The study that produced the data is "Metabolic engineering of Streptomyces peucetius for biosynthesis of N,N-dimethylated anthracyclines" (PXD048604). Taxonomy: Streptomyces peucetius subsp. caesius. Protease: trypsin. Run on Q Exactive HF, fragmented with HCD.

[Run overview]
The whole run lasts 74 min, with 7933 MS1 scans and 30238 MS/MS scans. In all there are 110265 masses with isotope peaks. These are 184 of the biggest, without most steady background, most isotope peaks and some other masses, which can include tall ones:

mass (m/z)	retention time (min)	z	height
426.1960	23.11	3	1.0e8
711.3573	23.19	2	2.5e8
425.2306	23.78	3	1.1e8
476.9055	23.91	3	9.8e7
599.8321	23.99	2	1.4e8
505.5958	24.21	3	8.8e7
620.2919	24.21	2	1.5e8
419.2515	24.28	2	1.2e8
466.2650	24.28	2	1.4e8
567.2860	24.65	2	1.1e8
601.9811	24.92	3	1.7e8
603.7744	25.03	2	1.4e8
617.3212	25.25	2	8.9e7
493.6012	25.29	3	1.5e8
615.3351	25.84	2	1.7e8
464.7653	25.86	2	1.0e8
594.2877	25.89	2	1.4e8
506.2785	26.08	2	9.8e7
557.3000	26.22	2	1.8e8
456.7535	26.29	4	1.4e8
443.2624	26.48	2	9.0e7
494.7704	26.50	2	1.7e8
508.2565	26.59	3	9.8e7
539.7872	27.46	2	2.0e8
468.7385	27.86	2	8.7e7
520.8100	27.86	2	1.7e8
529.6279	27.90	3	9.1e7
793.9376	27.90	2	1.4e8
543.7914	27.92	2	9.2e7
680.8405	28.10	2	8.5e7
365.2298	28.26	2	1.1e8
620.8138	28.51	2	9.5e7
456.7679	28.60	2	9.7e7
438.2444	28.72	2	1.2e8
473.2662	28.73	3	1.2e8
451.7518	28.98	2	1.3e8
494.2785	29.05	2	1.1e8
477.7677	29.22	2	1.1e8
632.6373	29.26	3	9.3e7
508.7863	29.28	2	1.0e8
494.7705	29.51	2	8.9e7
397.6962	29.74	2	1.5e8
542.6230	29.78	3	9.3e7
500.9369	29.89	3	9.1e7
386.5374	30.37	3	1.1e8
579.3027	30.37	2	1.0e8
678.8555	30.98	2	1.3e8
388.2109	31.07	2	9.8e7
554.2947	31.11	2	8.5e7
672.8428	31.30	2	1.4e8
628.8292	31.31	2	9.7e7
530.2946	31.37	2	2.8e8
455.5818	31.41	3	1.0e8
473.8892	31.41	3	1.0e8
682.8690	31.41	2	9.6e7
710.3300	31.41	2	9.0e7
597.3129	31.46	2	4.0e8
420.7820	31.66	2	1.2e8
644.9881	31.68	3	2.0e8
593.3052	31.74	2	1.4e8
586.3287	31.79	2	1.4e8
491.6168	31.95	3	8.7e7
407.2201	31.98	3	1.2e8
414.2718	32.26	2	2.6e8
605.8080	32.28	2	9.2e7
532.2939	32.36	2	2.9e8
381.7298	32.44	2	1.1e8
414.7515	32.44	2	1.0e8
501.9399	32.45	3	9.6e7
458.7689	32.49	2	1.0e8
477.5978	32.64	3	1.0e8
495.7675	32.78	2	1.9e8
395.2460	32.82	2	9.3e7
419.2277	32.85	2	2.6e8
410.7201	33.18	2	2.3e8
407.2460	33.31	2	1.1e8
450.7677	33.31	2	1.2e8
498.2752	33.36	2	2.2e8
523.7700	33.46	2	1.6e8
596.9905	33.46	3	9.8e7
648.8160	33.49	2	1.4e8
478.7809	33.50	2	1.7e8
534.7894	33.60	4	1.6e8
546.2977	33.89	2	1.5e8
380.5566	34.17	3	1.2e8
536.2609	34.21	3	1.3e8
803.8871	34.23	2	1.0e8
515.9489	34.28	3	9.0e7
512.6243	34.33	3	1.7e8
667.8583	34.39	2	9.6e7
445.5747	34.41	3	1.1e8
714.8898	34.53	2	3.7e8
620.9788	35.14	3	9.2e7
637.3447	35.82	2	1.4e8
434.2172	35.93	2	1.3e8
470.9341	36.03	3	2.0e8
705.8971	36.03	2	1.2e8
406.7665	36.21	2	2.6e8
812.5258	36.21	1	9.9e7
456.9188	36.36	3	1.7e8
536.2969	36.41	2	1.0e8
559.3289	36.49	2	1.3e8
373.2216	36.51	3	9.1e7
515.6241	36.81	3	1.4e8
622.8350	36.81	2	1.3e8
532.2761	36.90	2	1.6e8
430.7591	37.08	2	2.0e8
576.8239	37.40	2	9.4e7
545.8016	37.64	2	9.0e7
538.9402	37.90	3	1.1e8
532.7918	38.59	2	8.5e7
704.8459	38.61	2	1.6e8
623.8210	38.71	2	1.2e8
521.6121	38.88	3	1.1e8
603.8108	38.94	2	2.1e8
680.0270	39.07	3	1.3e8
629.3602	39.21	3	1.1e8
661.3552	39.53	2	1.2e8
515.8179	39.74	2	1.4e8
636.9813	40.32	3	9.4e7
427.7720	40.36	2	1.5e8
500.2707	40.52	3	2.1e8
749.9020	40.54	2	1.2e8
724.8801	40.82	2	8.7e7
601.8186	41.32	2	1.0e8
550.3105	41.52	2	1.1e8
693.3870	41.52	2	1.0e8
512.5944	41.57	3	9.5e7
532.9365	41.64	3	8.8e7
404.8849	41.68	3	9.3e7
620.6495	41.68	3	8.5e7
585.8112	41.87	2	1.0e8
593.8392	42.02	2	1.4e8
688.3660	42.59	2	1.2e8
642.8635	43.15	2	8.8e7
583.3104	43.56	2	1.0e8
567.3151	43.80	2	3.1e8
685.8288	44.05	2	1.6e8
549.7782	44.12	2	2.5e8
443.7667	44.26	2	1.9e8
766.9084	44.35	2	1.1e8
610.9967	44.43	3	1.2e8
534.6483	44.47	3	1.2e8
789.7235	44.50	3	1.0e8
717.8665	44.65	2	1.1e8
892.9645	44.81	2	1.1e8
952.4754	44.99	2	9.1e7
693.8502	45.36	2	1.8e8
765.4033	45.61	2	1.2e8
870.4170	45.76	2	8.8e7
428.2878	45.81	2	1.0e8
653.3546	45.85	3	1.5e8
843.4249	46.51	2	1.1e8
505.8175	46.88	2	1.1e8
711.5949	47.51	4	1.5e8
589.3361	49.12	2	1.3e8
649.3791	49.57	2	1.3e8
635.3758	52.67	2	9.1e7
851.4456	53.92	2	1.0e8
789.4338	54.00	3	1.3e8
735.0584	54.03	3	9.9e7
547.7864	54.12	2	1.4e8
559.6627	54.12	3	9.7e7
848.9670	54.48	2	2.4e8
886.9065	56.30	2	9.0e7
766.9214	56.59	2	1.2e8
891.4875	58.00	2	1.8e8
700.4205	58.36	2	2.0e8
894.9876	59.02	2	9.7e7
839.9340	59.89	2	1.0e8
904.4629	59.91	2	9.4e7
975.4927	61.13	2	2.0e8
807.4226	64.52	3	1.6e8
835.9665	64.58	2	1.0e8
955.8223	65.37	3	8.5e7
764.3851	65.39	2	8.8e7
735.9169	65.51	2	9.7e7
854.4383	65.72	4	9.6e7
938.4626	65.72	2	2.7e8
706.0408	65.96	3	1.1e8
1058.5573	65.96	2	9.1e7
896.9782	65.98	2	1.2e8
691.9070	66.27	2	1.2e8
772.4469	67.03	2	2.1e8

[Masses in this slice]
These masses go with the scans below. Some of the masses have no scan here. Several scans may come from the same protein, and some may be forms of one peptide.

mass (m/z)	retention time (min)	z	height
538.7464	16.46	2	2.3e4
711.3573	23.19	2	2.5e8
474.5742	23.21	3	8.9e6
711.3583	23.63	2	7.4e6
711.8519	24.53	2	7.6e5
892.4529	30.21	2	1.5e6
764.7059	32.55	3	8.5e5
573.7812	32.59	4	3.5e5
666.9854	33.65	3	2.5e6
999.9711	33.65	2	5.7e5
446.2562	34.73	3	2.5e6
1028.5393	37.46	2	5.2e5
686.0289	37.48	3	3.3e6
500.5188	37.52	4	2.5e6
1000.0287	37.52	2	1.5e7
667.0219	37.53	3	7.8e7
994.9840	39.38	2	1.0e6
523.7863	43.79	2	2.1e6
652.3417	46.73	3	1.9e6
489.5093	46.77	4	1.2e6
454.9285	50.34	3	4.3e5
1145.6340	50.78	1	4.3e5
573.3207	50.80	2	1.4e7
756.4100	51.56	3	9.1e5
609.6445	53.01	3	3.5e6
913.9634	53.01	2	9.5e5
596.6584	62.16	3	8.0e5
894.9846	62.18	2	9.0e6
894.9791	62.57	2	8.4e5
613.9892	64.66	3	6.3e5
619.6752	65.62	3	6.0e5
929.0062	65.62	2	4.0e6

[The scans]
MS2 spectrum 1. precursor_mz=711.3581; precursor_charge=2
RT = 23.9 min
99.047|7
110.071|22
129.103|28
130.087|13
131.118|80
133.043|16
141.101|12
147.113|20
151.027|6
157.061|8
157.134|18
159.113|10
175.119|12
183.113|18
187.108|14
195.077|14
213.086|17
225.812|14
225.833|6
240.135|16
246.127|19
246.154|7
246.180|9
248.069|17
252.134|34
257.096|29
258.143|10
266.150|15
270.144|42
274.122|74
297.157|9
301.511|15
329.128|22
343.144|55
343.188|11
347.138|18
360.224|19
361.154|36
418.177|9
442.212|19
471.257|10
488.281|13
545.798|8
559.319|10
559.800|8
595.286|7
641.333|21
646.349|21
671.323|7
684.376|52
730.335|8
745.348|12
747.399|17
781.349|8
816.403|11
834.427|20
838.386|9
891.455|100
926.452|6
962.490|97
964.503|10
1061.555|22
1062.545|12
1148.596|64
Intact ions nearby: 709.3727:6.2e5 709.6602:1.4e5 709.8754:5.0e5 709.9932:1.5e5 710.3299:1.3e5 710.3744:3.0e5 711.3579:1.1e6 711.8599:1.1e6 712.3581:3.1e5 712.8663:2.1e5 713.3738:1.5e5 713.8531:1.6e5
Peak annotations:
y1 +K: 147.113
y2 +V: 246.180
y3 +N: 360.224
y4 +Q: 488.281
y5 +A: 559.319
y6 +S: 646.349
y7 +T: 747.399
y8 +S: 834.427
y9 +G: 891.455
y10 +A: 962.490
y11 +V: 1061.555
y12 +S: 1148.596
b2 +LC[Carbamidomethyl]: 274.122
b3 +S: 361.154
y1-H2O: 129.103
y1-NH3: 130.087
y4-NH3: 471.257
b3-H2O: 343.144
b4-H2O: 442.212
a2: 246.127
SV-CO internal: 159.113
SV internal: 187.108
SVA-H2O internal: 240.135
C[Carbamidomethyl]S internal: 248.069
SVA internal: 258.143
C[Carbamidomethyl]SV-H2O internal: 329.128
C[Carbamidomethyl]SV internal: 347.138
C[Carbamidomethyl]SVA internal: 418.177
immonium C(cam): 133.043
Peptide matches:
  LC[Carbamidomethyl]SVAGSTSAQNVK, 99%

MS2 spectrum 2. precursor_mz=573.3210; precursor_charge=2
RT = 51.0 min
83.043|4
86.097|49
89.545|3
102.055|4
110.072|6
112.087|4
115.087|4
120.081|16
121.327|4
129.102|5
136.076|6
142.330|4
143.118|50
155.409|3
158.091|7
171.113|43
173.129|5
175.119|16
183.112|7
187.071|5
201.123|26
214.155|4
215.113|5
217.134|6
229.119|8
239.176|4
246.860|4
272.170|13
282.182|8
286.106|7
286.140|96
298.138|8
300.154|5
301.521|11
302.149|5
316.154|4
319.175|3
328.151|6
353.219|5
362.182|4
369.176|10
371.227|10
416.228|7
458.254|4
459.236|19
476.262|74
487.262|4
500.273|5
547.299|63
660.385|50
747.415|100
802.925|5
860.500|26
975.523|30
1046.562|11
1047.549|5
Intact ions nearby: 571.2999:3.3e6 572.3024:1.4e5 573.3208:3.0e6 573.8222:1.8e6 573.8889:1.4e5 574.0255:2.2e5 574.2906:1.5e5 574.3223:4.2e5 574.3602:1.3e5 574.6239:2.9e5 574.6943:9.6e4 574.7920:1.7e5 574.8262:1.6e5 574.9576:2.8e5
Peak annotations:
y1 +R: 175.119
y4 +PFG: 476.262
y5 +A: 547.299
y6 +L: 660.385
y7 +S: 747.415
y8 +L: 860.500
y9 +D: 975.523
y10 +A: 1046.562
b2 +VA: 171.113
b3 +D: 286.140
y1-NH3: 158.091
y2-NH3: 215.113
y3-NH3: 362.182
y4-H2O: 458.254
y4-NH3: 459.236
a2: 143.118
LS-CO internal: 173.129
LS-H2O internal: 183.112
AD internal: 187.071
LS internal: 201.123
DL internal: 229.119
LAP internal: 282.182
ADL internal: 300.154
PFG internal: 302.149
immonium L/I: 86.097
immonium R-NH3: 112.087
immonium F: 120.081
Peptide matches:
  VADLSLAPFGR, 99%

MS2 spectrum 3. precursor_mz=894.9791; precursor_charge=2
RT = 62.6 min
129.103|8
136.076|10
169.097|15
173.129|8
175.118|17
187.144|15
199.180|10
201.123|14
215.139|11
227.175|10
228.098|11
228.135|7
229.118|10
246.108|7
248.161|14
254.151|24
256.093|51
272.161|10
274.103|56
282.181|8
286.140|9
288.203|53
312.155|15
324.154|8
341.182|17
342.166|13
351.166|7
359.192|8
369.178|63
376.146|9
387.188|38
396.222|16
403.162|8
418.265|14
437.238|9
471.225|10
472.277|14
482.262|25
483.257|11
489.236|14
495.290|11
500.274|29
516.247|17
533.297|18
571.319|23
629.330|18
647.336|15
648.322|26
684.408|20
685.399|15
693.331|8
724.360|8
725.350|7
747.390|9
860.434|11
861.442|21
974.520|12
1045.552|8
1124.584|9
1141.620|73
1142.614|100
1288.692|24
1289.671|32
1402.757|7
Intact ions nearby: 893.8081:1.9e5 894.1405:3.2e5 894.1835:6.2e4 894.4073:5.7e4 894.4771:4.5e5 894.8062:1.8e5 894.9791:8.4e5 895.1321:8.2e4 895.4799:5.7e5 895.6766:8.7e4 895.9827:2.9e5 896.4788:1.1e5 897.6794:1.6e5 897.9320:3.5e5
Peak annotations:
y2 +TK: 248.161
y4 +AV: 418.265
y5 +D: 533.297
y6 +N[Deamidated]: 648.322
y7 +V: 747.390
y8 +N: 861.442
y9 +I: 974.520
y10 +A: 1045.552
y11 +P: 1142.614
y12 +F: 1289.671
y13 +L: 1402.757
b3 +DGT: 274.103
b4 +L: 387.188
b5 +L: 500.274
b6 +F: 647.336
b11: 1141.620
y1-H2O: 129.103
b3-H2O: 256.093
b4-H2O: 369.178
b5-H2O: 482.262
b6-H2O: 629.330
b11-NH3: 1124.584
a3: 246.108
a4: 359.192
a5: 472.277
PA internal: 169.097
VT-CO internal: 173.129
TL-CO internal: 187.144
LL-CO internal: 199.180
VT internal: 201.123
TL internal: 215.139
LL internal: 227.175
IN internal: 228.135
GTL-H2O internal: 254.151
GTL internal: 272.161
PAI internal: 282.181
DAV internal: 286.140
PAIN internal: 396.222
PAINV internal: 495.290
Peptide matches:
  DGTLLFPAINVN[Deamidated]DAVTK, 99%

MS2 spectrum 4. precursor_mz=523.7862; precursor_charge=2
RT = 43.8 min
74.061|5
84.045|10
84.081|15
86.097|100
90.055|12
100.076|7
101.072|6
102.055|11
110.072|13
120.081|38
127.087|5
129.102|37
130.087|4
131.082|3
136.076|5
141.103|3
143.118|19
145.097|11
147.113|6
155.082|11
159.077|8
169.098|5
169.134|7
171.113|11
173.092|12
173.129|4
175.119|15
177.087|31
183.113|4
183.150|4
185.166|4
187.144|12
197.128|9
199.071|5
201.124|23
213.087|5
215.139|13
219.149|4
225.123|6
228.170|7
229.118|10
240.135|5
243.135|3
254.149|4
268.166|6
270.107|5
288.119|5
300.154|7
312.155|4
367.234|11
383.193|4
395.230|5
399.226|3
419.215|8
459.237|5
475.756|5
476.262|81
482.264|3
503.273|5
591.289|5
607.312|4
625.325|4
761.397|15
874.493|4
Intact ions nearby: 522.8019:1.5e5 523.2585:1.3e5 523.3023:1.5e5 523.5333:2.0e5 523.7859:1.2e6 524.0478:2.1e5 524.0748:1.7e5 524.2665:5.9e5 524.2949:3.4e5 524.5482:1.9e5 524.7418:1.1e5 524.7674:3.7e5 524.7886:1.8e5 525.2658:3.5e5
Peak annotations:
y1 +R: 175.119
y4 +PGF: 476.262
y5 +D: 591.289
y7 +GL: 761.397
b2 +AT: 173.092
y4-NH3: 459.237
b2-H2O: 155.082
b3-H2O: 268.166
a2: 145.097
LG-CO internal: 143.118
LG internal: 171.113
TL-CO internal: 187.144
TL-H2O internal: 197.128
LD-CO internal: 201.124
DP internal: 213.087
TL internal: 215.139
LD internal: 229.118
DPG internal: 270.107
GLDP internal: 383.193
LGLD internal: 399.226
immonium T: 74.061
immonium L/I: 86.097
immonium F: 120.081
Peptide matches:
  ATLGLDPGFR, 85%
  another sequence or form, 15%

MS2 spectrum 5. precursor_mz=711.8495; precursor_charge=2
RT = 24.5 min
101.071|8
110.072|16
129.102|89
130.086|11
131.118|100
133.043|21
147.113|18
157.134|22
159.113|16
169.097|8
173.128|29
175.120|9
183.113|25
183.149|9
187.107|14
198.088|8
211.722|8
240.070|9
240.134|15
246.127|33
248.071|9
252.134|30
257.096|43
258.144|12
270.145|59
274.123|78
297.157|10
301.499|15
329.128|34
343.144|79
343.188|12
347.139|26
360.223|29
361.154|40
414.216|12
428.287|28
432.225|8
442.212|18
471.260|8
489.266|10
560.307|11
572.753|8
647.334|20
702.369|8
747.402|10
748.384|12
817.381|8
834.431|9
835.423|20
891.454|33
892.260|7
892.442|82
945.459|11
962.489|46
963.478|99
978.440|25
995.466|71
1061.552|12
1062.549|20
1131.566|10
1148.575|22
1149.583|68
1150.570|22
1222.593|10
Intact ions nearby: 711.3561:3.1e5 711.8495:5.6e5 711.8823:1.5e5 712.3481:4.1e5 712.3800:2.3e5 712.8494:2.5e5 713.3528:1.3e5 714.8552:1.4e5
Against scan 1, this peptide measures about 0.98 Da heavier. The peaks in common include scan 1's b2, b3, y1 and y3. Shifted by that mass: that scan's y4 to 489.266, y5 to 560.307, y6 to 647.334, y7 to 748.384, y8 to 835.423.
Peak annotations:
y1 +K: 147.113
y3 +NV: 360.223
y4 +Q[Deamidated]: 489.266
y5 +A: 560.307
y6 +S: 647.334
y7 +T: 748.384
y8 +S: 835.423
y9 +G: 892.442
y10 +A: 963.478
y11 +V: 1062.549
y12 +S: 1149.583
b2 +LC[Carbamidomethyl]: 274.123
b3 +S: 361.154
y1-H2O: 129.102
y1-NH3: 130.086
y4-H2O: 471.260
y10-H2O: 945.459
y12-H2O: 1131.566
b3-H2O: 343.144
b4-H2O: 442.212
a2: 246.127
SV-CO internal: 159.113
SV-H2O internal: 169.097
SV internal: 187.107
SVA-H2O internal: 240.134
C[Carbamidomethyl]S internal: 248.071
SVA internal: 258.144
C[Carbamidomethyl]SV-H2O internal: 329.128
C[Carbamidomethyl]SV internal: 347.139
immonium C(cam): 133.043
Peptide matches:
  LC[Carbamidomethyl]SVAGSTSAQ[Deamidated]NVK, 90%
  LC[Carbamidomethyl]SVAGSTSAQN[Deamidated]VK, 10%

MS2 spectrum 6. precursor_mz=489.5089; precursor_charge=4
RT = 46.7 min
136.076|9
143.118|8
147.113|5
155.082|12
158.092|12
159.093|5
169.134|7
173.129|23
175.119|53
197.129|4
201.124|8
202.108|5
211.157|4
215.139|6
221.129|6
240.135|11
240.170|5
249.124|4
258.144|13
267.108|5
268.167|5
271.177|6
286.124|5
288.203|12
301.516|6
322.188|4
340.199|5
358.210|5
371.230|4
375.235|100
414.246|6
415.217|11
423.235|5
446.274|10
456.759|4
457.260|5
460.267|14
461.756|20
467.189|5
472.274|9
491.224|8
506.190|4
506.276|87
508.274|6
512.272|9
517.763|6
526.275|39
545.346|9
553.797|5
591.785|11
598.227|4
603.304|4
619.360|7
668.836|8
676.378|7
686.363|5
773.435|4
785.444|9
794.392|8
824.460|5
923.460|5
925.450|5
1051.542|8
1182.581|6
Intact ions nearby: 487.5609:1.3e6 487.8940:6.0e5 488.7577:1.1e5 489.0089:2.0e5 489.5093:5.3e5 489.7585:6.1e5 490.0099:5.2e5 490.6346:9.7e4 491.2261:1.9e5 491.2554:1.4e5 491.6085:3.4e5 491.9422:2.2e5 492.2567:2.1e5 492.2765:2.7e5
Peak annotations:
y1 +R: 175.119
y2 +I: 288.203
y3 +S: 375.235
y4 +M: 506.276
y5 +L: 619.360
y6 +G: 676.378
y7 +P: 773.435
b2 +KE: 258.144
b3 +I: 371.230
b4 +T: 472.274
b7 +LAE: 785.444
b8 2+ +H: 461.756
b9 +E: 1051.542
b9 2+: 526.275
b10 +M: 1182.581
b12 2+ +PG: 668.836
y1-NH3: 158.092
y2-NH3: 271.177
y3-NH3: 358.210
b2-H2O: 240.135
b9-NH3 2+: 517.763
PG internal: 155.082
SI-CO internal: 173.129
IT-H2O internal: 197.129
SI internal: 201.124
IT internal: 215.139
EH internal: 267.108
PGL internal: 268.167
MPG internal: 286.124
TLAE internal: 415.217
AEHE internal: 467.189
Peptide matches:
  KEITLAEHEMPGLMSIR, 99%

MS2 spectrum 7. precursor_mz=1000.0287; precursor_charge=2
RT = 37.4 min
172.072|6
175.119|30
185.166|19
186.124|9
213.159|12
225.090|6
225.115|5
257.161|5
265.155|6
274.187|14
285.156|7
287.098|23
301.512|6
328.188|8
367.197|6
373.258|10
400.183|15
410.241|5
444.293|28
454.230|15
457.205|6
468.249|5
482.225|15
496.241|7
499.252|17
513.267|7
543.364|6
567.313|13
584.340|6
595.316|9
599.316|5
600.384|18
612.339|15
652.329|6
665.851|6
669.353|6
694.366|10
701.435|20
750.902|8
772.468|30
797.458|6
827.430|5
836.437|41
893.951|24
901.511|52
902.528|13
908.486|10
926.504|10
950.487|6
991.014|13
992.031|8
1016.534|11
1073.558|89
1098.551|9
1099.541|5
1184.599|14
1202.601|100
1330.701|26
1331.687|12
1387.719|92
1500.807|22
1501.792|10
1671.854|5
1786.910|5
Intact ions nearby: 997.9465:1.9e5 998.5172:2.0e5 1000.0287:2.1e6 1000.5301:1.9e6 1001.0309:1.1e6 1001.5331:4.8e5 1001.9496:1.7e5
Peak annotations:
y1 +R: 175.119
y2 +V: 274.187
y3 +V: 373.258
y4 +A: 444.293
y5 +V: 543.364
y6 +G: 600.384
y7 +T: 701.435
y8 +A: 772.468
y9 +E: 901.511
y10 +D: 1016.534
y11 +G: 1073.558
y12 +E: 1202.601
y13 +K: 1330.701
y13 2+: 665.851
y14 +G: 1387.719
y14 2+: 694.366
y15 +L: 1500.807
y15 2+: 750.902
y17 +GN: 1671.854
y17 2+: 836.437
y18 +D: 1786.910
y18 2+: 893.951
y19 2+ +L: 950.487
b2 +VL: 213.159
b3 +D: 328.188
b5 +GN: 499.252
b6 +L: 612.339
b7 +G: 669.353
b8 +K: 797.458
b9 +E: 926.504
b11 +GD: 1098.551
y2-NH3: 257.161
y12-H2O: 1184.599
y17-H2O 2+: 827.430
b4-H2O: 367.197
b5-NH3: 482.225
b6-NH3: 595.316
b7-NH3: 652.329
b9-H2O: 908.486
a2: 185.166
a6: 584.340
p-H2O 2+: 991.014
GN internal: 172.072
GK internal: 186.124
GNL internal: 285.156
DGN internal: 287.098
LDGN internal: 400.183
Peptide matches:
  VLDGNLGKEGDEATGVAVVR, 99%

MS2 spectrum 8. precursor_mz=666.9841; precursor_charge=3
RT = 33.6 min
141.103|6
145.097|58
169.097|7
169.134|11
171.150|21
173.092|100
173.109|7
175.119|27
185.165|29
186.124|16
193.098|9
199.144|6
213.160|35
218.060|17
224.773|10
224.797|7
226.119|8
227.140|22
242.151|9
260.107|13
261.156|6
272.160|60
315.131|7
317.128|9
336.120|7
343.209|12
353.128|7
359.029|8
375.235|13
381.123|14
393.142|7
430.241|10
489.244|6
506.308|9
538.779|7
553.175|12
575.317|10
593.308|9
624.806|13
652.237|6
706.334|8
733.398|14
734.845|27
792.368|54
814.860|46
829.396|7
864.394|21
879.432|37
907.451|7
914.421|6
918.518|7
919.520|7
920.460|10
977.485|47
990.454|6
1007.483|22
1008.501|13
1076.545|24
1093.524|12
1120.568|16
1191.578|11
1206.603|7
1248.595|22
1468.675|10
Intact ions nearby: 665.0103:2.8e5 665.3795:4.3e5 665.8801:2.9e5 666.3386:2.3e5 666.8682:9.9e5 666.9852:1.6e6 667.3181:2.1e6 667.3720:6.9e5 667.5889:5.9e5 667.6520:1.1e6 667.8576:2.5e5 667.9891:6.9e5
Peak annotations:
y1 +R: 175.119
y3 +SL: 375.235
y5 +AE: 575.317
y7 +GC[Carbamidomethyl]: 792.368
y8 +K: 920.460
y9 +G: 977.485
y9 2+: 489.244
y10 +V: 1076.545
y10 2+: 538.779
y11 +D: 1191.578
y12 +G: 1248.595
y12 2+: 624.806
y13 2+ +Y: 706.334
y14 +G: 1468.675
y14 2+: 734.845
y15 2+ +C[Carbamidomethyl]: 814.860
y16 2+ +V: 864.394
b2 +TA: 173.092
b3 +V: 272.160
a2: 145.097
VV-CO internal: 171.150
GK internal: 186.124
VV internal: 199.144
C[Carbamidomethyl]G internal: 218.060
VC[Carbamidomethyl] internal: 260.107
VC[Carbamidomethyl]G internal: 317.128
YGD internal: 336.120
C[Carbamidomethyl]GY internal: 381.123
GYGD internal: 393.142
Peptide matches:
  TAVVC[Carbamidomethyl]GYGDVGKGC[Carbamidomethyl]AESLR, 99%

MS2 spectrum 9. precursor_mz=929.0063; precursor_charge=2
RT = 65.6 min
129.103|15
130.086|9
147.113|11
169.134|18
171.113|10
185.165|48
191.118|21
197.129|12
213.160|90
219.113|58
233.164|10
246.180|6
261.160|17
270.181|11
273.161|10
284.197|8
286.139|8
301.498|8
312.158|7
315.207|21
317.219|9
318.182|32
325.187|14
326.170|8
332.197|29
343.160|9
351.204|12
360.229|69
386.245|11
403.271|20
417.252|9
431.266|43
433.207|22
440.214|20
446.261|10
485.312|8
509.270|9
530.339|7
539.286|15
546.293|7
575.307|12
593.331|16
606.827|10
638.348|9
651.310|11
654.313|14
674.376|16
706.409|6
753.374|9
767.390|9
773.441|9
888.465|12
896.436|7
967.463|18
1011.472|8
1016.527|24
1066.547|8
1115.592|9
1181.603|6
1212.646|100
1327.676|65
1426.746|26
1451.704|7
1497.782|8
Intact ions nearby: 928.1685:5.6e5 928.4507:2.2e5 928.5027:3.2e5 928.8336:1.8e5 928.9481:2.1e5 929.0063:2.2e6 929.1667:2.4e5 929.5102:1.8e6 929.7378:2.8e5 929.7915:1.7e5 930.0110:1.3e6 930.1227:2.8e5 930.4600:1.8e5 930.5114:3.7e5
Peak annotations:
y1 +K: 147.113
y2 +V: 246.180
y3 +A: 317.219
y4 +E: 446.261
y5 +E: 575.307
y6 +V: 674.376
y7 +V: 773.441
y8 +D: 888.465
y9 +Q: 1016.527
y10 +V: 1115.592
y11 +P: 1212.646
y11 2+: 606.827
y12 +D: 1327.676
y13 +V: 1426.746
y14 +A: 1497.782
b2 +VL: 213.160
b3 +F: 360.229
b4 +A: 431.266
b5 +V: 530.339
y1-H2O: 129.103
y1-NH3: 130.086
a2: 185.165
a4: 403.271
PV-CO internal: 169.134
AV internal: 171.113
FA-CO internal: 191.118
PV internal: 197.129
FA internal: 219.113
LF-CO internal: 233.164
LF internal: 261.160
AVD internal: 286.139
VDP internal: 312.158
FAV internal: 318.182
PVQ internal: 325.187
LFA internal: 332.197
VQD internal: 343.160
FAVD internal: 433.207
DPVQ internal: 440.214
PVQDV internal: 539.286
PVQDVV internal: 638.348
Peptide matches:
  VLFAVDPVQDVVEEAVK, 99%

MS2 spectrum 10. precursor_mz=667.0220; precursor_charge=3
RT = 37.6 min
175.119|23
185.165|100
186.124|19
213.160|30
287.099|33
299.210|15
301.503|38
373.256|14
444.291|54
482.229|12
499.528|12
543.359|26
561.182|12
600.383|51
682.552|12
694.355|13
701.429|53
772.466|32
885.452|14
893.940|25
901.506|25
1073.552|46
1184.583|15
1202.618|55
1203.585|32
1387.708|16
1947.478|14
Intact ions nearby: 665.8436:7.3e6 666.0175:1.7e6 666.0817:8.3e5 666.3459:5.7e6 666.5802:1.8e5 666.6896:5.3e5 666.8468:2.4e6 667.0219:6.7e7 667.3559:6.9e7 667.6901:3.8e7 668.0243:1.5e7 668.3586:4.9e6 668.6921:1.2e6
Same neutral mass as scan 7, at another charge and at about the same time. Recurring here: that scan's y7, y8, y9, y11, y12, y14, y14 2+ and y18 2+.
Peak annotations:
y1 +R: 175.119
y3 +VV: 373.256
y4 +A: 444.291
y5 +V: 543.359
y6 +G: 600.383
y7 +T: 701.429
y8 +A: 772.466
y9 +E: 901.506
y11 +GD: 1073.552
y12 +E: 1202.618
y14 +GK: 1387.708
y14 2+: 694.355
y18 2+: 893.940
b2 +VL: 213.160
y12-H2O: 1184.583
b5-NH3: 482.229
a2: 185.165
GK internal: 186.124
DGN internal: 287.099
LGK internal: 299.210
Peptide matches:
  VLDGNLGKEGDEATGVAVVR, 99%

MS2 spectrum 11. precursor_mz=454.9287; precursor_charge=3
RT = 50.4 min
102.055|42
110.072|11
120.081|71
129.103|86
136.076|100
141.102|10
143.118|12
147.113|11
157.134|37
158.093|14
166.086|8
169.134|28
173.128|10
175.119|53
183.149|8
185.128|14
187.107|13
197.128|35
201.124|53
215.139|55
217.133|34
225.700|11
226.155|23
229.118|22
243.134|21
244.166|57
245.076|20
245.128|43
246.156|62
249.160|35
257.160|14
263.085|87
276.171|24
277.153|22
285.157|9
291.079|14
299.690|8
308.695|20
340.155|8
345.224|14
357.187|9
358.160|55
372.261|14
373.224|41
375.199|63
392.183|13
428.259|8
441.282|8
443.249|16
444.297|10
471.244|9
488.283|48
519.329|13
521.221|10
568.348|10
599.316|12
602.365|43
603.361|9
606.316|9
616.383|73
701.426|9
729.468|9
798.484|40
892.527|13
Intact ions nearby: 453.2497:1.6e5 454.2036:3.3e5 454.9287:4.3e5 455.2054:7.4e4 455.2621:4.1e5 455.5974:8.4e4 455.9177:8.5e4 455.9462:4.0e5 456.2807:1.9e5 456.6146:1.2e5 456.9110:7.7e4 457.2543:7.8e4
Peak annotations:
y1 +K: 147.113
y2 +P: 244.166
y3 +K: 372.261
y4 +F: 519.329
y5 +P: 616.383
y5 2+: 308.695
y6 +L: 729.468
y7 +Y: 892.527
b2 +LE: 243.134
b3 +D: 358.160
b4 +I: 471.244
y1-H2O: 129.103
y2-H2O: 226.155
a2: 215.139
a4: 443.249
PFK internal: 373.224
DIY internal: 392.183
EDIY internal: 521.221
immonium E: 102.055
immonium F: 120.081
immonium Y: 136.076
Peptide matches:
  LEDIYLPFKPK, 99%

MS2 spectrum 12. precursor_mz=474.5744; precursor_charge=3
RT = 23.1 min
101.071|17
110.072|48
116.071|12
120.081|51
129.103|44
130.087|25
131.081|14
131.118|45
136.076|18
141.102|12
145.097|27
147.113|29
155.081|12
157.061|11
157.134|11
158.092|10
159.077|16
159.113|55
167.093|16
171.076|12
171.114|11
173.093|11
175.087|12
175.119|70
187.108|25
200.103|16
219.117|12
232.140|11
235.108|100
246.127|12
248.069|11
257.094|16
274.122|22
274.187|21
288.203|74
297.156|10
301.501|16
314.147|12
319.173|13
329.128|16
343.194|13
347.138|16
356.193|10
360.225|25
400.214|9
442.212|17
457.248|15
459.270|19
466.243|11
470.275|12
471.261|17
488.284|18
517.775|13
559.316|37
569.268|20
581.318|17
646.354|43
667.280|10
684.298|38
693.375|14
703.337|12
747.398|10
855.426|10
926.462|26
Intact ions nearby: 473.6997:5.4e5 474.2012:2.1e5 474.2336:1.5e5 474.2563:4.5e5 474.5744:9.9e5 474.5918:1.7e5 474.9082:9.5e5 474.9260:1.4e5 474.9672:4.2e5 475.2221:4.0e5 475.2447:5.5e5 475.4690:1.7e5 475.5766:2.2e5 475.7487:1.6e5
The same neutral mass as scan 1, in a different charge state. Recurring here: that scan's b2, y1, y3, y4, y5, y6 and y7.
Peak annotations:
y1 +K: 147.113
y3 +NV: 360.225
y4 +Q: 488.284
y5 +A: 559.316
y6 +S: 646.354
y7 +T: 747.398
b2 +LC[Carbamidomethyl]: 274.122
y1-H2O: 129.103
y1-NH3: 130.087
y3-NH3: 343.194
y4-H2O: 470.275
y4-NH3: 471.261
b4-H2O: 442.212
a2: 246.127
immonium Q: 101.071
Peptide matches:
  LC[Carbamidomethyl]SVAGSTSAQNVK, 99%

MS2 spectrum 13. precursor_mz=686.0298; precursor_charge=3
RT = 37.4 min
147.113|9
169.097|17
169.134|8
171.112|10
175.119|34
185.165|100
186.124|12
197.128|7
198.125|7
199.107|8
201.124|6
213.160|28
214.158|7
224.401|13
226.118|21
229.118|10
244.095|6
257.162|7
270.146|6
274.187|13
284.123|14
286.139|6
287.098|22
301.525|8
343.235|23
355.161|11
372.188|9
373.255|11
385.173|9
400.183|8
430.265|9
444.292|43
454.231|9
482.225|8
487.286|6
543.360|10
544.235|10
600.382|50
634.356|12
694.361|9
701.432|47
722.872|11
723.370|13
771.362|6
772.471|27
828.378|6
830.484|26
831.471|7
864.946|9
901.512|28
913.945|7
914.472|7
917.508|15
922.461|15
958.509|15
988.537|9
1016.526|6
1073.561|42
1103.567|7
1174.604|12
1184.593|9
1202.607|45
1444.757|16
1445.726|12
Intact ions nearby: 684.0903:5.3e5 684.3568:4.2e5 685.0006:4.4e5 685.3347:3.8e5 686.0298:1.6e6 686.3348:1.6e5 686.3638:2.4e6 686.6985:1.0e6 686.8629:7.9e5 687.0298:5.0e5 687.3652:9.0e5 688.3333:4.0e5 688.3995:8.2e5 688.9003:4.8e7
Relative to scan 10, this peptide measures about 57.02 Da heavier. Recurring here: scan 10's y4, y5, y6, y7, y8, y9, y11 and y12. Shifted by that mass, divided by the ion's charge: scan 10's y14 2+ to 722.872, y18 2+ to 922.461.
Peak annotations:
y1 +R: 175.119
y2 +V: 274.187
y3 +V: 373.255
y4 +A: 444.292
y5 +V: 543.360
y6 +G: 600.382
y7 +T: 701.432
y8 +A: 772.471
y9 +E: 901.512
y11 +GD: 1073.561
y12 +E: 1202.607
y13 2+ +K[Carbamidomethyl]: 694.361
y14 2+ +G: 722.872
y17 2+ +GNL: 864.946
y18 2+ +D: 922.461
b2 +VL: 213.160
y2-NH3: 257.162
y12-H2O: 1184.593
y18-NH3 2+: 913.945
b5-NH3: 482.225
a2: 185.165
LG internal: 171.112
LD-CO internal: 201.124
LD internal: 229.118
LDG internal: 286.139
DGN internal: 287.098
GK[Carbamidomethyl]E internal: 372.188
LDGN internal: 400.183
y14 2+ 13C: 723.370
Peptide matches:
  VLDGNLGK[Carbamidomethyl]EGDEATGVAVVR, 90%

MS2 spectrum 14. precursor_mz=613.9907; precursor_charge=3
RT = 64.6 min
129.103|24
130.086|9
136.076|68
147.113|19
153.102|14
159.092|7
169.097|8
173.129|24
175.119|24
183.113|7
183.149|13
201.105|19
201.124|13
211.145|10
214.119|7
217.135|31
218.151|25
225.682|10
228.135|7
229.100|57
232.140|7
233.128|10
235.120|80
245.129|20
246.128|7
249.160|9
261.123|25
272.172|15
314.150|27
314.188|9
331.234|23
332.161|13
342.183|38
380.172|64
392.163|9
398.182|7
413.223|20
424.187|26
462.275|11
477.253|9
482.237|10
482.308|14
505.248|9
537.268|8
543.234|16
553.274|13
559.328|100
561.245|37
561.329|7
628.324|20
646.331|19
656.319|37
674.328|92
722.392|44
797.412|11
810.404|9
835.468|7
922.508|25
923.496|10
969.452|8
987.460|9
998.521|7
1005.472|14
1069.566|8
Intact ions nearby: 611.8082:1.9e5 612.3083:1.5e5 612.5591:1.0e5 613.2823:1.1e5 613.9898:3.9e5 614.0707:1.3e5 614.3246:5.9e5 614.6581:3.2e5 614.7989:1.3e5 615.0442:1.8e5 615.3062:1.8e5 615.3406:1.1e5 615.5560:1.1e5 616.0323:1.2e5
Peak annotations:
y1 +K: 147.113
y2 +A: 218.151
y3 +I: 331.234
y4 +M: 462.275
y5 +P: 559.328
y6 +Y: 722.392
y7 +L: 835.468
y8 +S: 922.508
y9 +F: 1069.566
b2 +HP: 235.120
b3 +Y: 398.182
b4 +Y: 561.245
b5 +I: 674.328
y1-H2O: 129.103
y1-NH3: 130.086
y2-NH3: 201.124
b3-H2O: 380.172
b4-H2O: 543.234
b5-H2O: 656.319
a5: 646.331
IP-CO internal: 183.149
PM-CO internal: 201.105
IP internal: 211.145
PF-CO internal: 217.135
PM internal: 229.100
PY-CO internal: 233.128
PF internal: 245.129
PY internal: 261.123
PFS-H2O internal: 314.150
PFS internal: 332.161
PMI internal: 342.183
YPM internal: 392.163
PMIA internal: 413.223
PYY internal: 424.187
LYPM internal: 505.248
PYYI internal: 537.268
immonium Y: 136.076
Peptide matches:
  HPYYIPFSLYPMIAK, 99%

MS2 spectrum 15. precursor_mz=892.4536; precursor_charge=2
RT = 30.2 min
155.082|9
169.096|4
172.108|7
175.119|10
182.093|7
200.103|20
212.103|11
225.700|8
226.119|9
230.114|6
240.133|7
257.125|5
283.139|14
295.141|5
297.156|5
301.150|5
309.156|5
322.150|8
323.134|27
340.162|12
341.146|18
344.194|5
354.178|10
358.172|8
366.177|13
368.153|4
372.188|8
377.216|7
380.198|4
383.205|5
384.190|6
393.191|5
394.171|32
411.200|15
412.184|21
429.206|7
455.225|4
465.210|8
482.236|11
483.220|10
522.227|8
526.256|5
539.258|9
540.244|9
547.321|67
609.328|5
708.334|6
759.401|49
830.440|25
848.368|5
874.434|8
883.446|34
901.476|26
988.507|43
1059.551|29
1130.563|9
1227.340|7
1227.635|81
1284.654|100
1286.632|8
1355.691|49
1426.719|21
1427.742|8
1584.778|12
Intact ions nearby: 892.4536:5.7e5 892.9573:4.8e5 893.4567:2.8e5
Peak annotations:
y1 +R: 175.119
y3 +TT: 377.216
y5 +GL: 547.321
y7 +PD: 759.401
y8 +A: 830.440
y9 +A: 901.476
y10 +S: 988.507
y11 +A: 1059.551
y13 +PA: 1227.635
y14 +G: 1284.654
y15 +A: 1355.691
y16 +A: 1426.719
b2 +QA: 200.103
b3 +G: 257.125
b4 +T: 358.172
b5 +A: 429.206
b2-H2O: 182.093
b4-H2O: 340.162
b4-NH3: 341.146
b5-H2O: 411.200
b5-NH3: 412.184
b6-H2O: 482.236
b6-NH3: 483.220
b7-H2O: 539.258
b7-NH3: 540.244
b9-NH3: 708.334
a2: 172.108
p-H2O 2+: 883.446
GP internal: 155.082
PA internal: 169.096
AGT-H2O internal: 212.103
AGP internal: 226.119
AGT internal: 230.114
PAA internal: 240.133
AAGP internal: 297.156
AGTA internal: 301.150
Peptide matches:
  QAGTAAGPAASAAPDGLTTR, 99%

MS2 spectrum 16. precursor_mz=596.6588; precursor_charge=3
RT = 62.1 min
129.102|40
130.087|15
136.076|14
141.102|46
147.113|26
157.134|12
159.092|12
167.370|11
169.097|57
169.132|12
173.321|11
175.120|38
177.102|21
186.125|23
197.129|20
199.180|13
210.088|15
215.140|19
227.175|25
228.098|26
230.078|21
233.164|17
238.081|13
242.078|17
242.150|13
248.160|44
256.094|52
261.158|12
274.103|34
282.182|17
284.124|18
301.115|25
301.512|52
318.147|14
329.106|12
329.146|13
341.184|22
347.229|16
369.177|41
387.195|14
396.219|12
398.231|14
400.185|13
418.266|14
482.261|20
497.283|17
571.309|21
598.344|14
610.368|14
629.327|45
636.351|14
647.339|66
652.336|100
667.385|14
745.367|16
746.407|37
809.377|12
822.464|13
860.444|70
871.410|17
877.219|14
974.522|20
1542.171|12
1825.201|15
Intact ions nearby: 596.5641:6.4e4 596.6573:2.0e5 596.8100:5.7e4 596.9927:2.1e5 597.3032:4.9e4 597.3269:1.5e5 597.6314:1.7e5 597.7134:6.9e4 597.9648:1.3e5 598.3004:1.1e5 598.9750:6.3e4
Against scan 3, this peptide measures about 0.99 Da lighter. The peaks in common include that scan's b3, b6, y2 and y4. Shifted by that mass: scan 3's y7 to 746.407, y8 to 860.444.
Peak annotations:
y1 +K: 147.113
y2 +T: 248.160
y3 +V: 347.229
y4 +A: 418.266
y7 +VND: 746.407
y8 +N: 860.444
y11 2+ +PAI: 571.309
b3 +DGT: 274.103
b6 +LLF: 647.339
y1-H2O: 129.102
y1-NH3: 130.087
b3-H2O: 256.094
b4-H2O: 369.177
b5-H2O: 482.261
b6-H2O: 629.327
PAI internal: 282.182
NDA internal: 301.115
VND internal: 329.146
VNDA internal: 400.185
Peptide matches:
  DGTLLFPAINVNDAVTK, 99%

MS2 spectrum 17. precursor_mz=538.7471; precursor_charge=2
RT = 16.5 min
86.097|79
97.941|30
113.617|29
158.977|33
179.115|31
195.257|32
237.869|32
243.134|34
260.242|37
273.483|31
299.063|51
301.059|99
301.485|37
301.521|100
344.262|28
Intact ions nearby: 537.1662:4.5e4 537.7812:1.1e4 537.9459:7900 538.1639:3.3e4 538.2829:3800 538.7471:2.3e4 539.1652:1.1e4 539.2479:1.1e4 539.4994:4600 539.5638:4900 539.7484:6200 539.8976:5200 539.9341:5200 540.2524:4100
Peak annotations: -
Peptide matches: no reliable match

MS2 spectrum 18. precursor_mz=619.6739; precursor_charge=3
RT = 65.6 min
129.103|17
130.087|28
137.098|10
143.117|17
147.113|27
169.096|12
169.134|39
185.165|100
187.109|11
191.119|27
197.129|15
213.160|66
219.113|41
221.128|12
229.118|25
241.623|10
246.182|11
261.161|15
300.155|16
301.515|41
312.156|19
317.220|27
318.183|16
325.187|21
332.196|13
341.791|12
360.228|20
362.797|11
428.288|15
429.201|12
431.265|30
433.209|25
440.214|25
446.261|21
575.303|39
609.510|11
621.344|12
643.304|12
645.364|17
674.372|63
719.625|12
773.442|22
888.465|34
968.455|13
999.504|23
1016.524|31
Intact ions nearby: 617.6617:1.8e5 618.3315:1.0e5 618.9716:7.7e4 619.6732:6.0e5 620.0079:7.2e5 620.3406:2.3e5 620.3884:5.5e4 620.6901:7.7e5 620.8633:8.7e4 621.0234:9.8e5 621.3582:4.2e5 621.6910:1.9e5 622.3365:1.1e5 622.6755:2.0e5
Same neutral mass as scan 9, in a different charge state and at about the same time. The peaks in common include that scan's y2, y3, y4, y5, y6, y7, y8 and y9.
Peak annotations:
y1 +K: 147.113
y2 +V: 246.182
y3 +A: 317.220
y4 +E: 446.261
y5 +E: 575.303
y6 +V: 674.372
y7 +V: 773.442
y8 +D: 888.465
y9 +Q: 1016.524
b2 +VL: 213.160
b3 +F: 360.228
b4 +A: 431.265
b6 +VD: 645.364
y1-H2O: 129.103
y1-NH3: 130.087
y9-NH3: 999.504
a2: 185.165
PV-CO internal: 169.134
FA-CO internal: 191.119
PV internal: 197.129
FA internal: 219.113
VE internal: 229.118
LF internal: 261.161
EAV internal: 300.155
VDP internal: 312.156
FAV internal: 318.183
PVQ internal: 325.187
LFA internal: 332.196
VEEA internal: 429.201
FAVD internal: 433.209
DPVQ internal: 440.214
Peptide matches:
  VLFAVDPVQDVVEEAVK, 99%

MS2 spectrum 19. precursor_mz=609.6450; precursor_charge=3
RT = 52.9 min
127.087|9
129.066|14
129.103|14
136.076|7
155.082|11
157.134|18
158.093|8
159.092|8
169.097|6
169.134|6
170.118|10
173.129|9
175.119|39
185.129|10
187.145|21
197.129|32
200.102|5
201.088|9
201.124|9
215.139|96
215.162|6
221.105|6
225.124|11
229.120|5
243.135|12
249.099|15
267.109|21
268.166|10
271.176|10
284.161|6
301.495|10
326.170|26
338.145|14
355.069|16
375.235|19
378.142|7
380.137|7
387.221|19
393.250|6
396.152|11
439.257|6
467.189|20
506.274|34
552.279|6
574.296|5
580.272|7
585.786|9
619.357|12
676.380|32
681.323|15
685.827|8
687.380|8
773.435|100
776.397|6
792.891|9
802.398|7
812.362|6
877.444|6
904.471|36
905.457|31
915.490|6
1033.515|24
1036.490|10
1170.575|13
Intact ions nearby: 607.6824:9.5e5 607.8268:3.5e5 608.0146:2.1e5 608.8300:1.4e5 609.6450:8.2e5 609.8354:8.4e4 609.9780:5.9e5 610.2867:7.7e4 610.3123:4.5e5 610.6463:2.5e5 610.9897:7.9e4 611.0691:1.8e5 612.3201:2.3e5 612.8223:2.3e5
Compared with scan 6, this peptide measures about 128.09 Da lighter. The peaks in common include scan 6's y1, y3, y4, y5, y6 and y7. Moved by the same mass: scan 6's b3 to 243.135 (b2 here).
Peak annotations:
y1 +R: 175.119
y3 +SI: 375.235
y4 +M: 506.274
y5 +L: 619.357
y6 +G: 676.380
y7 +P: 773.435
y7 2+: 387.221
y8 +M: 904.471
y9 +E: 1033.515
y10 +H: 1170.575
y10 2+: 585.786
y12 2+ +AE: 685.827
y14 2+ +TL: 792.891
b2 +EI: 243.135
y1-NH3: 158.093
y2-NH3: 271.176
b2-H2O: 225.124
b3-H2O: 326.170
b4-H2O: 439.257
b7-H2O: 776.397
b9-H2O: 1036.490
a2: 215.139
PG-CO internal: 127.087
PG internal: 155.082
LA-CO internal: 157.134
SI-CO internal: 173.129
LA internal: 185.129
AE internal: 201.088
SI internal: 201.124
EH-H2O internal: 249.099
EH internal: 267.109
PGL internal: 268.166
AEH internal: 338.145
EHE-H2O internal: 378.142
EHE internal: 396.152
AEHE internal: 467.189
Peptide matches:
  EITLAEHEMPGLMSIR, 98%

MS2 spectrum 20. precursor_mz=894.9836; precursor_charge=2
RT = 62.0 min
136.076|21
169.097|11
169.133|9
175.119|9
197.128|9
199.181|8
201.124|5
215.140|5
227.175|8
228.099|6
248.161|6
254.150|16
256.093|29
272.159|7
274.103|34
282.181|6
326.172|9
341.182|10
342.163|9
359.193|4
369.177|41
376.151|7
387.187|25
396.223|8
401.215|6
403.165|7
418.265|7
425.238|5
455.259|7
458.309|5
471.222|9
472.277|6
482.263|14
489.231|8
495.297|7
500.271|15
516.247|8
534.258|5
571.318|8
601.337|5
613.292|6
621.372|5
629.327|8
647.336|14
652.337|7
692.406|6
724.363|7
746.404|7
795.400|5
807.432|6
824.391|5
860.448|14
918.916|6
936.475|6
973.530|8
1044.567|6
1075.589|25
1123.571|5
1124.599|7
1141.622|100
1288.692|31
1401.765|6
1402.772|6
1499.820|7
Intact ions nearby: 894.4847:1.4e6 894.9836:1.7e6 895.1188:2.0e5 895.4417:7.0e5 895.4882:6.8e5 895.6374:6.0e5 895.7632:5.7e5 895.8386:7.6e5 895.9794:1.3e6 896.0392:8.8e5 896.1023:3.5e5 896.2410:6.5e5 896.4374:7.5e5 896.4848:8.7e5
Peak annotations:
y2 +TK: 248.161
y4 +AV: 418.265
y7 +VND: 746.404
y8 +N: 860.448
y9 +I: 973.530
y10 +A: 1044.567
y11 2+ +P: 571.318
y12 +F: 1288.692
y13 +L: 1401.765
b3 +DGT: 274.103
b4 +L: 387.187
b5 +L: 500.271
b6 +F: 647.336
b11: 1141.622
b3-H2O: 256.093
b4-H2O: 369.177
b5-H2O: 482.263
b6-H2O: 629.327
b11-NH3: 1124.599
a4: 359.193
a5: 472.277
PA internal: 169.097
TL-H2O internal: 197.128
LL-CO internal: 199.181
VT internal: 201.124
TL internal: 215.140
LL internal: 227.175
GTL-H2O internal: 254.150
GTL internal: 272.159
PAI internal: 282.181
PAIN internal: 396.223
y13 13C: 1402.772
Peptide matches:
  DGTLLFPAINVNDAVTK picked at isotope +1, 99%

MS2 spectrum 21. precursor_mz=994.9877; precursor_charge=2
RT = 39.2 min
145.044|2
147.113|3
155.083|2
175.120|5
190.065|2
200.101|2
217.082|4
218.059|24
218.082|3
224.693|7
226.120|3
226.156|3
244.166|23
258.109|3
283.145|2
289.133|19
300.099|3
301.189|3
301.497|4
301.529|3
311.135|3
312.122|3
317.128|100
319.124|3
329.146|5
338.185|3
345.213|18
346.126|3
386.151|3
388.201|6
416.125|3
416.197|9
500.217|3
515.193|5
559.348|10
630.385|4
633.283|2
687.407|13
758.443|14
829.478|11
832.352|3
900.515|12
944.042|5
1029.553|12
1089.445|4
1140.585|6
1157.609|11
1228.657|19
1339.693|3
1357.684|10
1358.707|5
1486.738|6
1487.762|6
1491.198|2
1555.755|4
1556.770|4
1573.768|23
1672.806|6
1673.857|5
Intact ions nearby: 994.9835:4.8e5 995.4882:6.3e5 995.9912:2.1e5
Peak annotations: -
Peptide matches: unidentified

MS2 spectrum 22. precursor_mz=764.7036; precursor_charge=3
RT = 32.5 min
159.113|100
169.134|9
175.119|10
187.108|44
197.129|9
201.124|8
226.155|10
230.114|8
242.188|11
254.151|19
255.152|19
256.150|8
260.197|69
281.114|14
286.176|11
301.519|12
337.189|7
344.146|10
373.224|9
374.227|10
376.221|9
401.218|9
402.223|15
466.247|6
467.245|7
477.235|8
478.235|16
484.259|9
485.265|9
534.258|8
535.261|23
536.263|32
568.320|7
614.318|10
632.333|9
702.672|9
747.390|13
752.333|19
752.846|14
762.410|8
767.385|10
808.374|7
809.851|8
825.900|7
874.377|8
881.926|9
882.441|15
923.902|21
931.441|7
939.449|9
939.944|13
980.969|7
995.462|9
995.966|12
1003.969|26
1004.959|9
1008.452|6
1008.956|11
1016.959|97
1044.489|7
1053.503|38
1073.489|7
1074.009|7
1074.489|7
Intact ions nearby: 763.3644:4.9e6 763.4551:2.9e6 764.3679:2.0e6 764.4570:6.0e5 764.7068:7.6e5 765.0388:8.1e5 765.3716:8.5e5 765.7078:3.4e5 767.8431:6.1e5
Peak annotations:
y2 +IK: 260.197
y15 2+: 881.926
y16 2+ +D: 939.449
y17 2+ +E: 1003.969
y18 2+ +V: 1053.503
y18 3+: 702.672
b2 +SV: 187.108
b3 +V: 286.176
b14 2+: 808.374
b18 2+: 1016.959
b19 2+ +I: 1073.489
y2-H2O: 242.188
y17-NH3 2+: 995.462
y18-H2O 2+: 1044.489
b18-NH3 2+: 1008.452
a2: 159.113
IS internal: 201.124
VED internal: 344.146
y16 2+ 13C: 939.944
y17-NH3 2+ 13C: 995.966
b18-NH3 2+ 13C: 1008.956
Peptide matches:
  SVVEDISGEERREETNSDIK, 90%

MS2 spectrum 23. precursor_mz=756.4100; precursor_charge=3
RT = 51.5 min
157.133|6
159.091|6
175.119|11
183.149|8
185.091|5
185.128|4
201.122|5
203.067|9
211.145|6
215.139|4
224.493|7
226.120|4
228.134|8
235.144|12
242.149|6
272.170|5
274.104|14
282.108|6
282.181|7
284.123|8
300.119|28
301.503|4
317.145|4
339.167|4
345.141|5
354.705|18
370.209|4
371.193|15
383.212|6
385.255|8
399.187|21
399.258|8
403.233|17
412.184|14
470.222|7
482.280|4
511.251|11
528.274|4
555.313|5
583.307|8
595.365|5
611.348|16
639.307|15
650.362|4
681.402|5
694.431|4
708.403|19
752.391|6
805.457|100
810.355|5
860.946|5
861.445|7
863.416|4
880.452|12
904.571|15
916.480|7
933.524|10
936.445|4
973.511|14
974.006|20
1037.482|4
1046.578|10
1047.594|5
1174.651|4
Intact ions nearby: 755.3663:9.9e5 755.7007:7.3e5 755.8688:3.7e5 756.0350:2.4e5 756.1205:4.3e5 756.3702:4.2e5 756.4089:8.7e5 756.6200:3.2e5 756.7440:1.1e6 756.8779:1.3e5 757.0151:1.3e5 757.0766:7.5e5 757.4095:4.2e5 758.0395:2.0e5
Peak annotations:
y1 +R: 175.119
y2 +P: 272.170
y3 +L: 385.255
y5 +PE: 611.348
y6 +P: 708.403
y6 2+: 354.705
y7 +P: 805.457
y7 2+: 403.233
y8 +Q: 933.524
y10 +QL: 1174.651
b2 +AL: 185.128
b3 +P: 282.181
b6 +SDV: 583.307
y8-NH3: 916.480
a2: 157.133
a6: 555.313
PSD-H2O internal: 282.108
PGE internal: 284.123
PSD internal: 300.119
QLQ internal: 370.209
PSDV internal: 399.187
PGEQ internal: 412.184
PGEQV internal: 511.251
PGEQVQ internal: 639.307
Peptide matches:
  ALPSDVPGEQVQLQPPPELPR, 99%

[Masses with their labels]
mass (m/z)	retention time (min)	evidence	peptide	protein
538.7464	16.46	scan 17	not assigned	-
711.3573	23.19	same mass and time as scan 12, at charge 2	LC[Carbamidomethyl]SVAGSTSAQNVK	-
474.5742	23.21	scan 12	LC[Carbamidomethyl]SVAGSTSAQNVK	-
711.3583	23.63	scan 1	LC[Carbamidomethyl]SVAGSTSAQNVK	-
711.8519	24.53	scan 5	LC[Carbamidomethyl]SVAGSTSAQ[Deamidated]NVK (site uncertain)	-
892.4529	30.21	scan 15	QAGTAAGPAASAAPDGLTTR	-
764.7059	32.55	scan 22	SVVEDISGEERREETNSDIK	-
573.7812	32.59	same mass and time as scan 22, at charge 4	SVVEDISGEERREETNSDIK	-
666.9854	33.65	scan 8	TAVVC[Carbamidomethyl]GYGDVGKGC[Carbamidomethyl]AESLR	ahcY
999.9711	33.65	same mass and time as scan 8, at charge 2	TAVVC[Carbamidomethyl]GYGDVGKGC[Carbamidomethyl]AESLR	ahcY
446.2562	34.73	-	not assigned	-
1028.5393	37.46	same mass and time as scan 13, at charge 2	VLDGNLGK[Carbamidomethyl]EGDEATGVAVVR	-
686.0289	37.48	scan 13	VLDGNLGK[Carbamidomethyl]EGDEATGVAVVR	-
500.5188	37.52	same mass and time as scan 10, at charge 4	VLDGNLGKEGDEATGVAVVR	-
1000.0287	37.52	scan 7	VLDGNLGKEGDEATGVAVVR	-
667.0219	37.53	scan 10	VLDGNLGKEGDEATGVAVVR	-
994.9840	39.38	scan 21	not assigned	-
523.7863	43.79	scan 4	ATLGLDPGFR	RNA-binding transcriptional accessory protein (A0ABY6IJ72)
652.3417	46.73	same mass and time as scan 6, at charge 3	KEITLAEHEMPGLMSIR	ahcY
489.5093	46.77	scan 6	KEITLAEHEMPGLMSIR	ahcY
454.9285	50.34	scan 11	LEDIYLPFKPK	RNA-binding transcriptional accessory protein (A0ABY6IJ72)
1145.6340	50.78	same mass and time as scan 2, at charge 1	VADLSLAPFGR	ahcY
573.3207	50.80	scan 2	VADLSLAPFGR	ahcY
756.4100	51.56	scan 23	ALPSDVPGEQVQLQPPPELPR	-
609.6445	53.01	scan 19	EITLAEHEMPGLMSIR	ahcY
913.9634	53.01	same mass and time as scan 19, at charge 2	EITLAEHEMPGLMSIR	ahcY
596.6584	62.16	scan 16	DGTLLFPAINVNDAVTK	ahcY
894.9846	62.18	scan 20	DGTLLFPAINVNDAVTK picked at isotope +1	ahcY
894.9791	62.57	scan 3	DGTLLFPAINVN[Deamidated]DAVTK	ahcY
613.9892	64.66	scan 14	HPYYIPFSLYPMIAK	-
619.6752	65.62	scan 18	VLFAVDPVQDVVEEAVK	-
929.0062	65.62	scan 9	VLFAVDPVQDVVEEAVK	-

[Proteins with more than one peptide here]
- Scans 2, 3, 6, 8, 16, 19 and 20: 5 peptides of Adenosylhomocysteinase (ahcY, A0ABY6I9L0). These scans cover residues 12-39, 222-238 and 267-285 of its 485 residues.
- Scans 4 and 11: 2 peptides of RNA-binding transcriptional accessory protein (OGH68_32745, A0ABY6IJ72). These scans cover residues 99-109 and 324-333 of its 792 residues.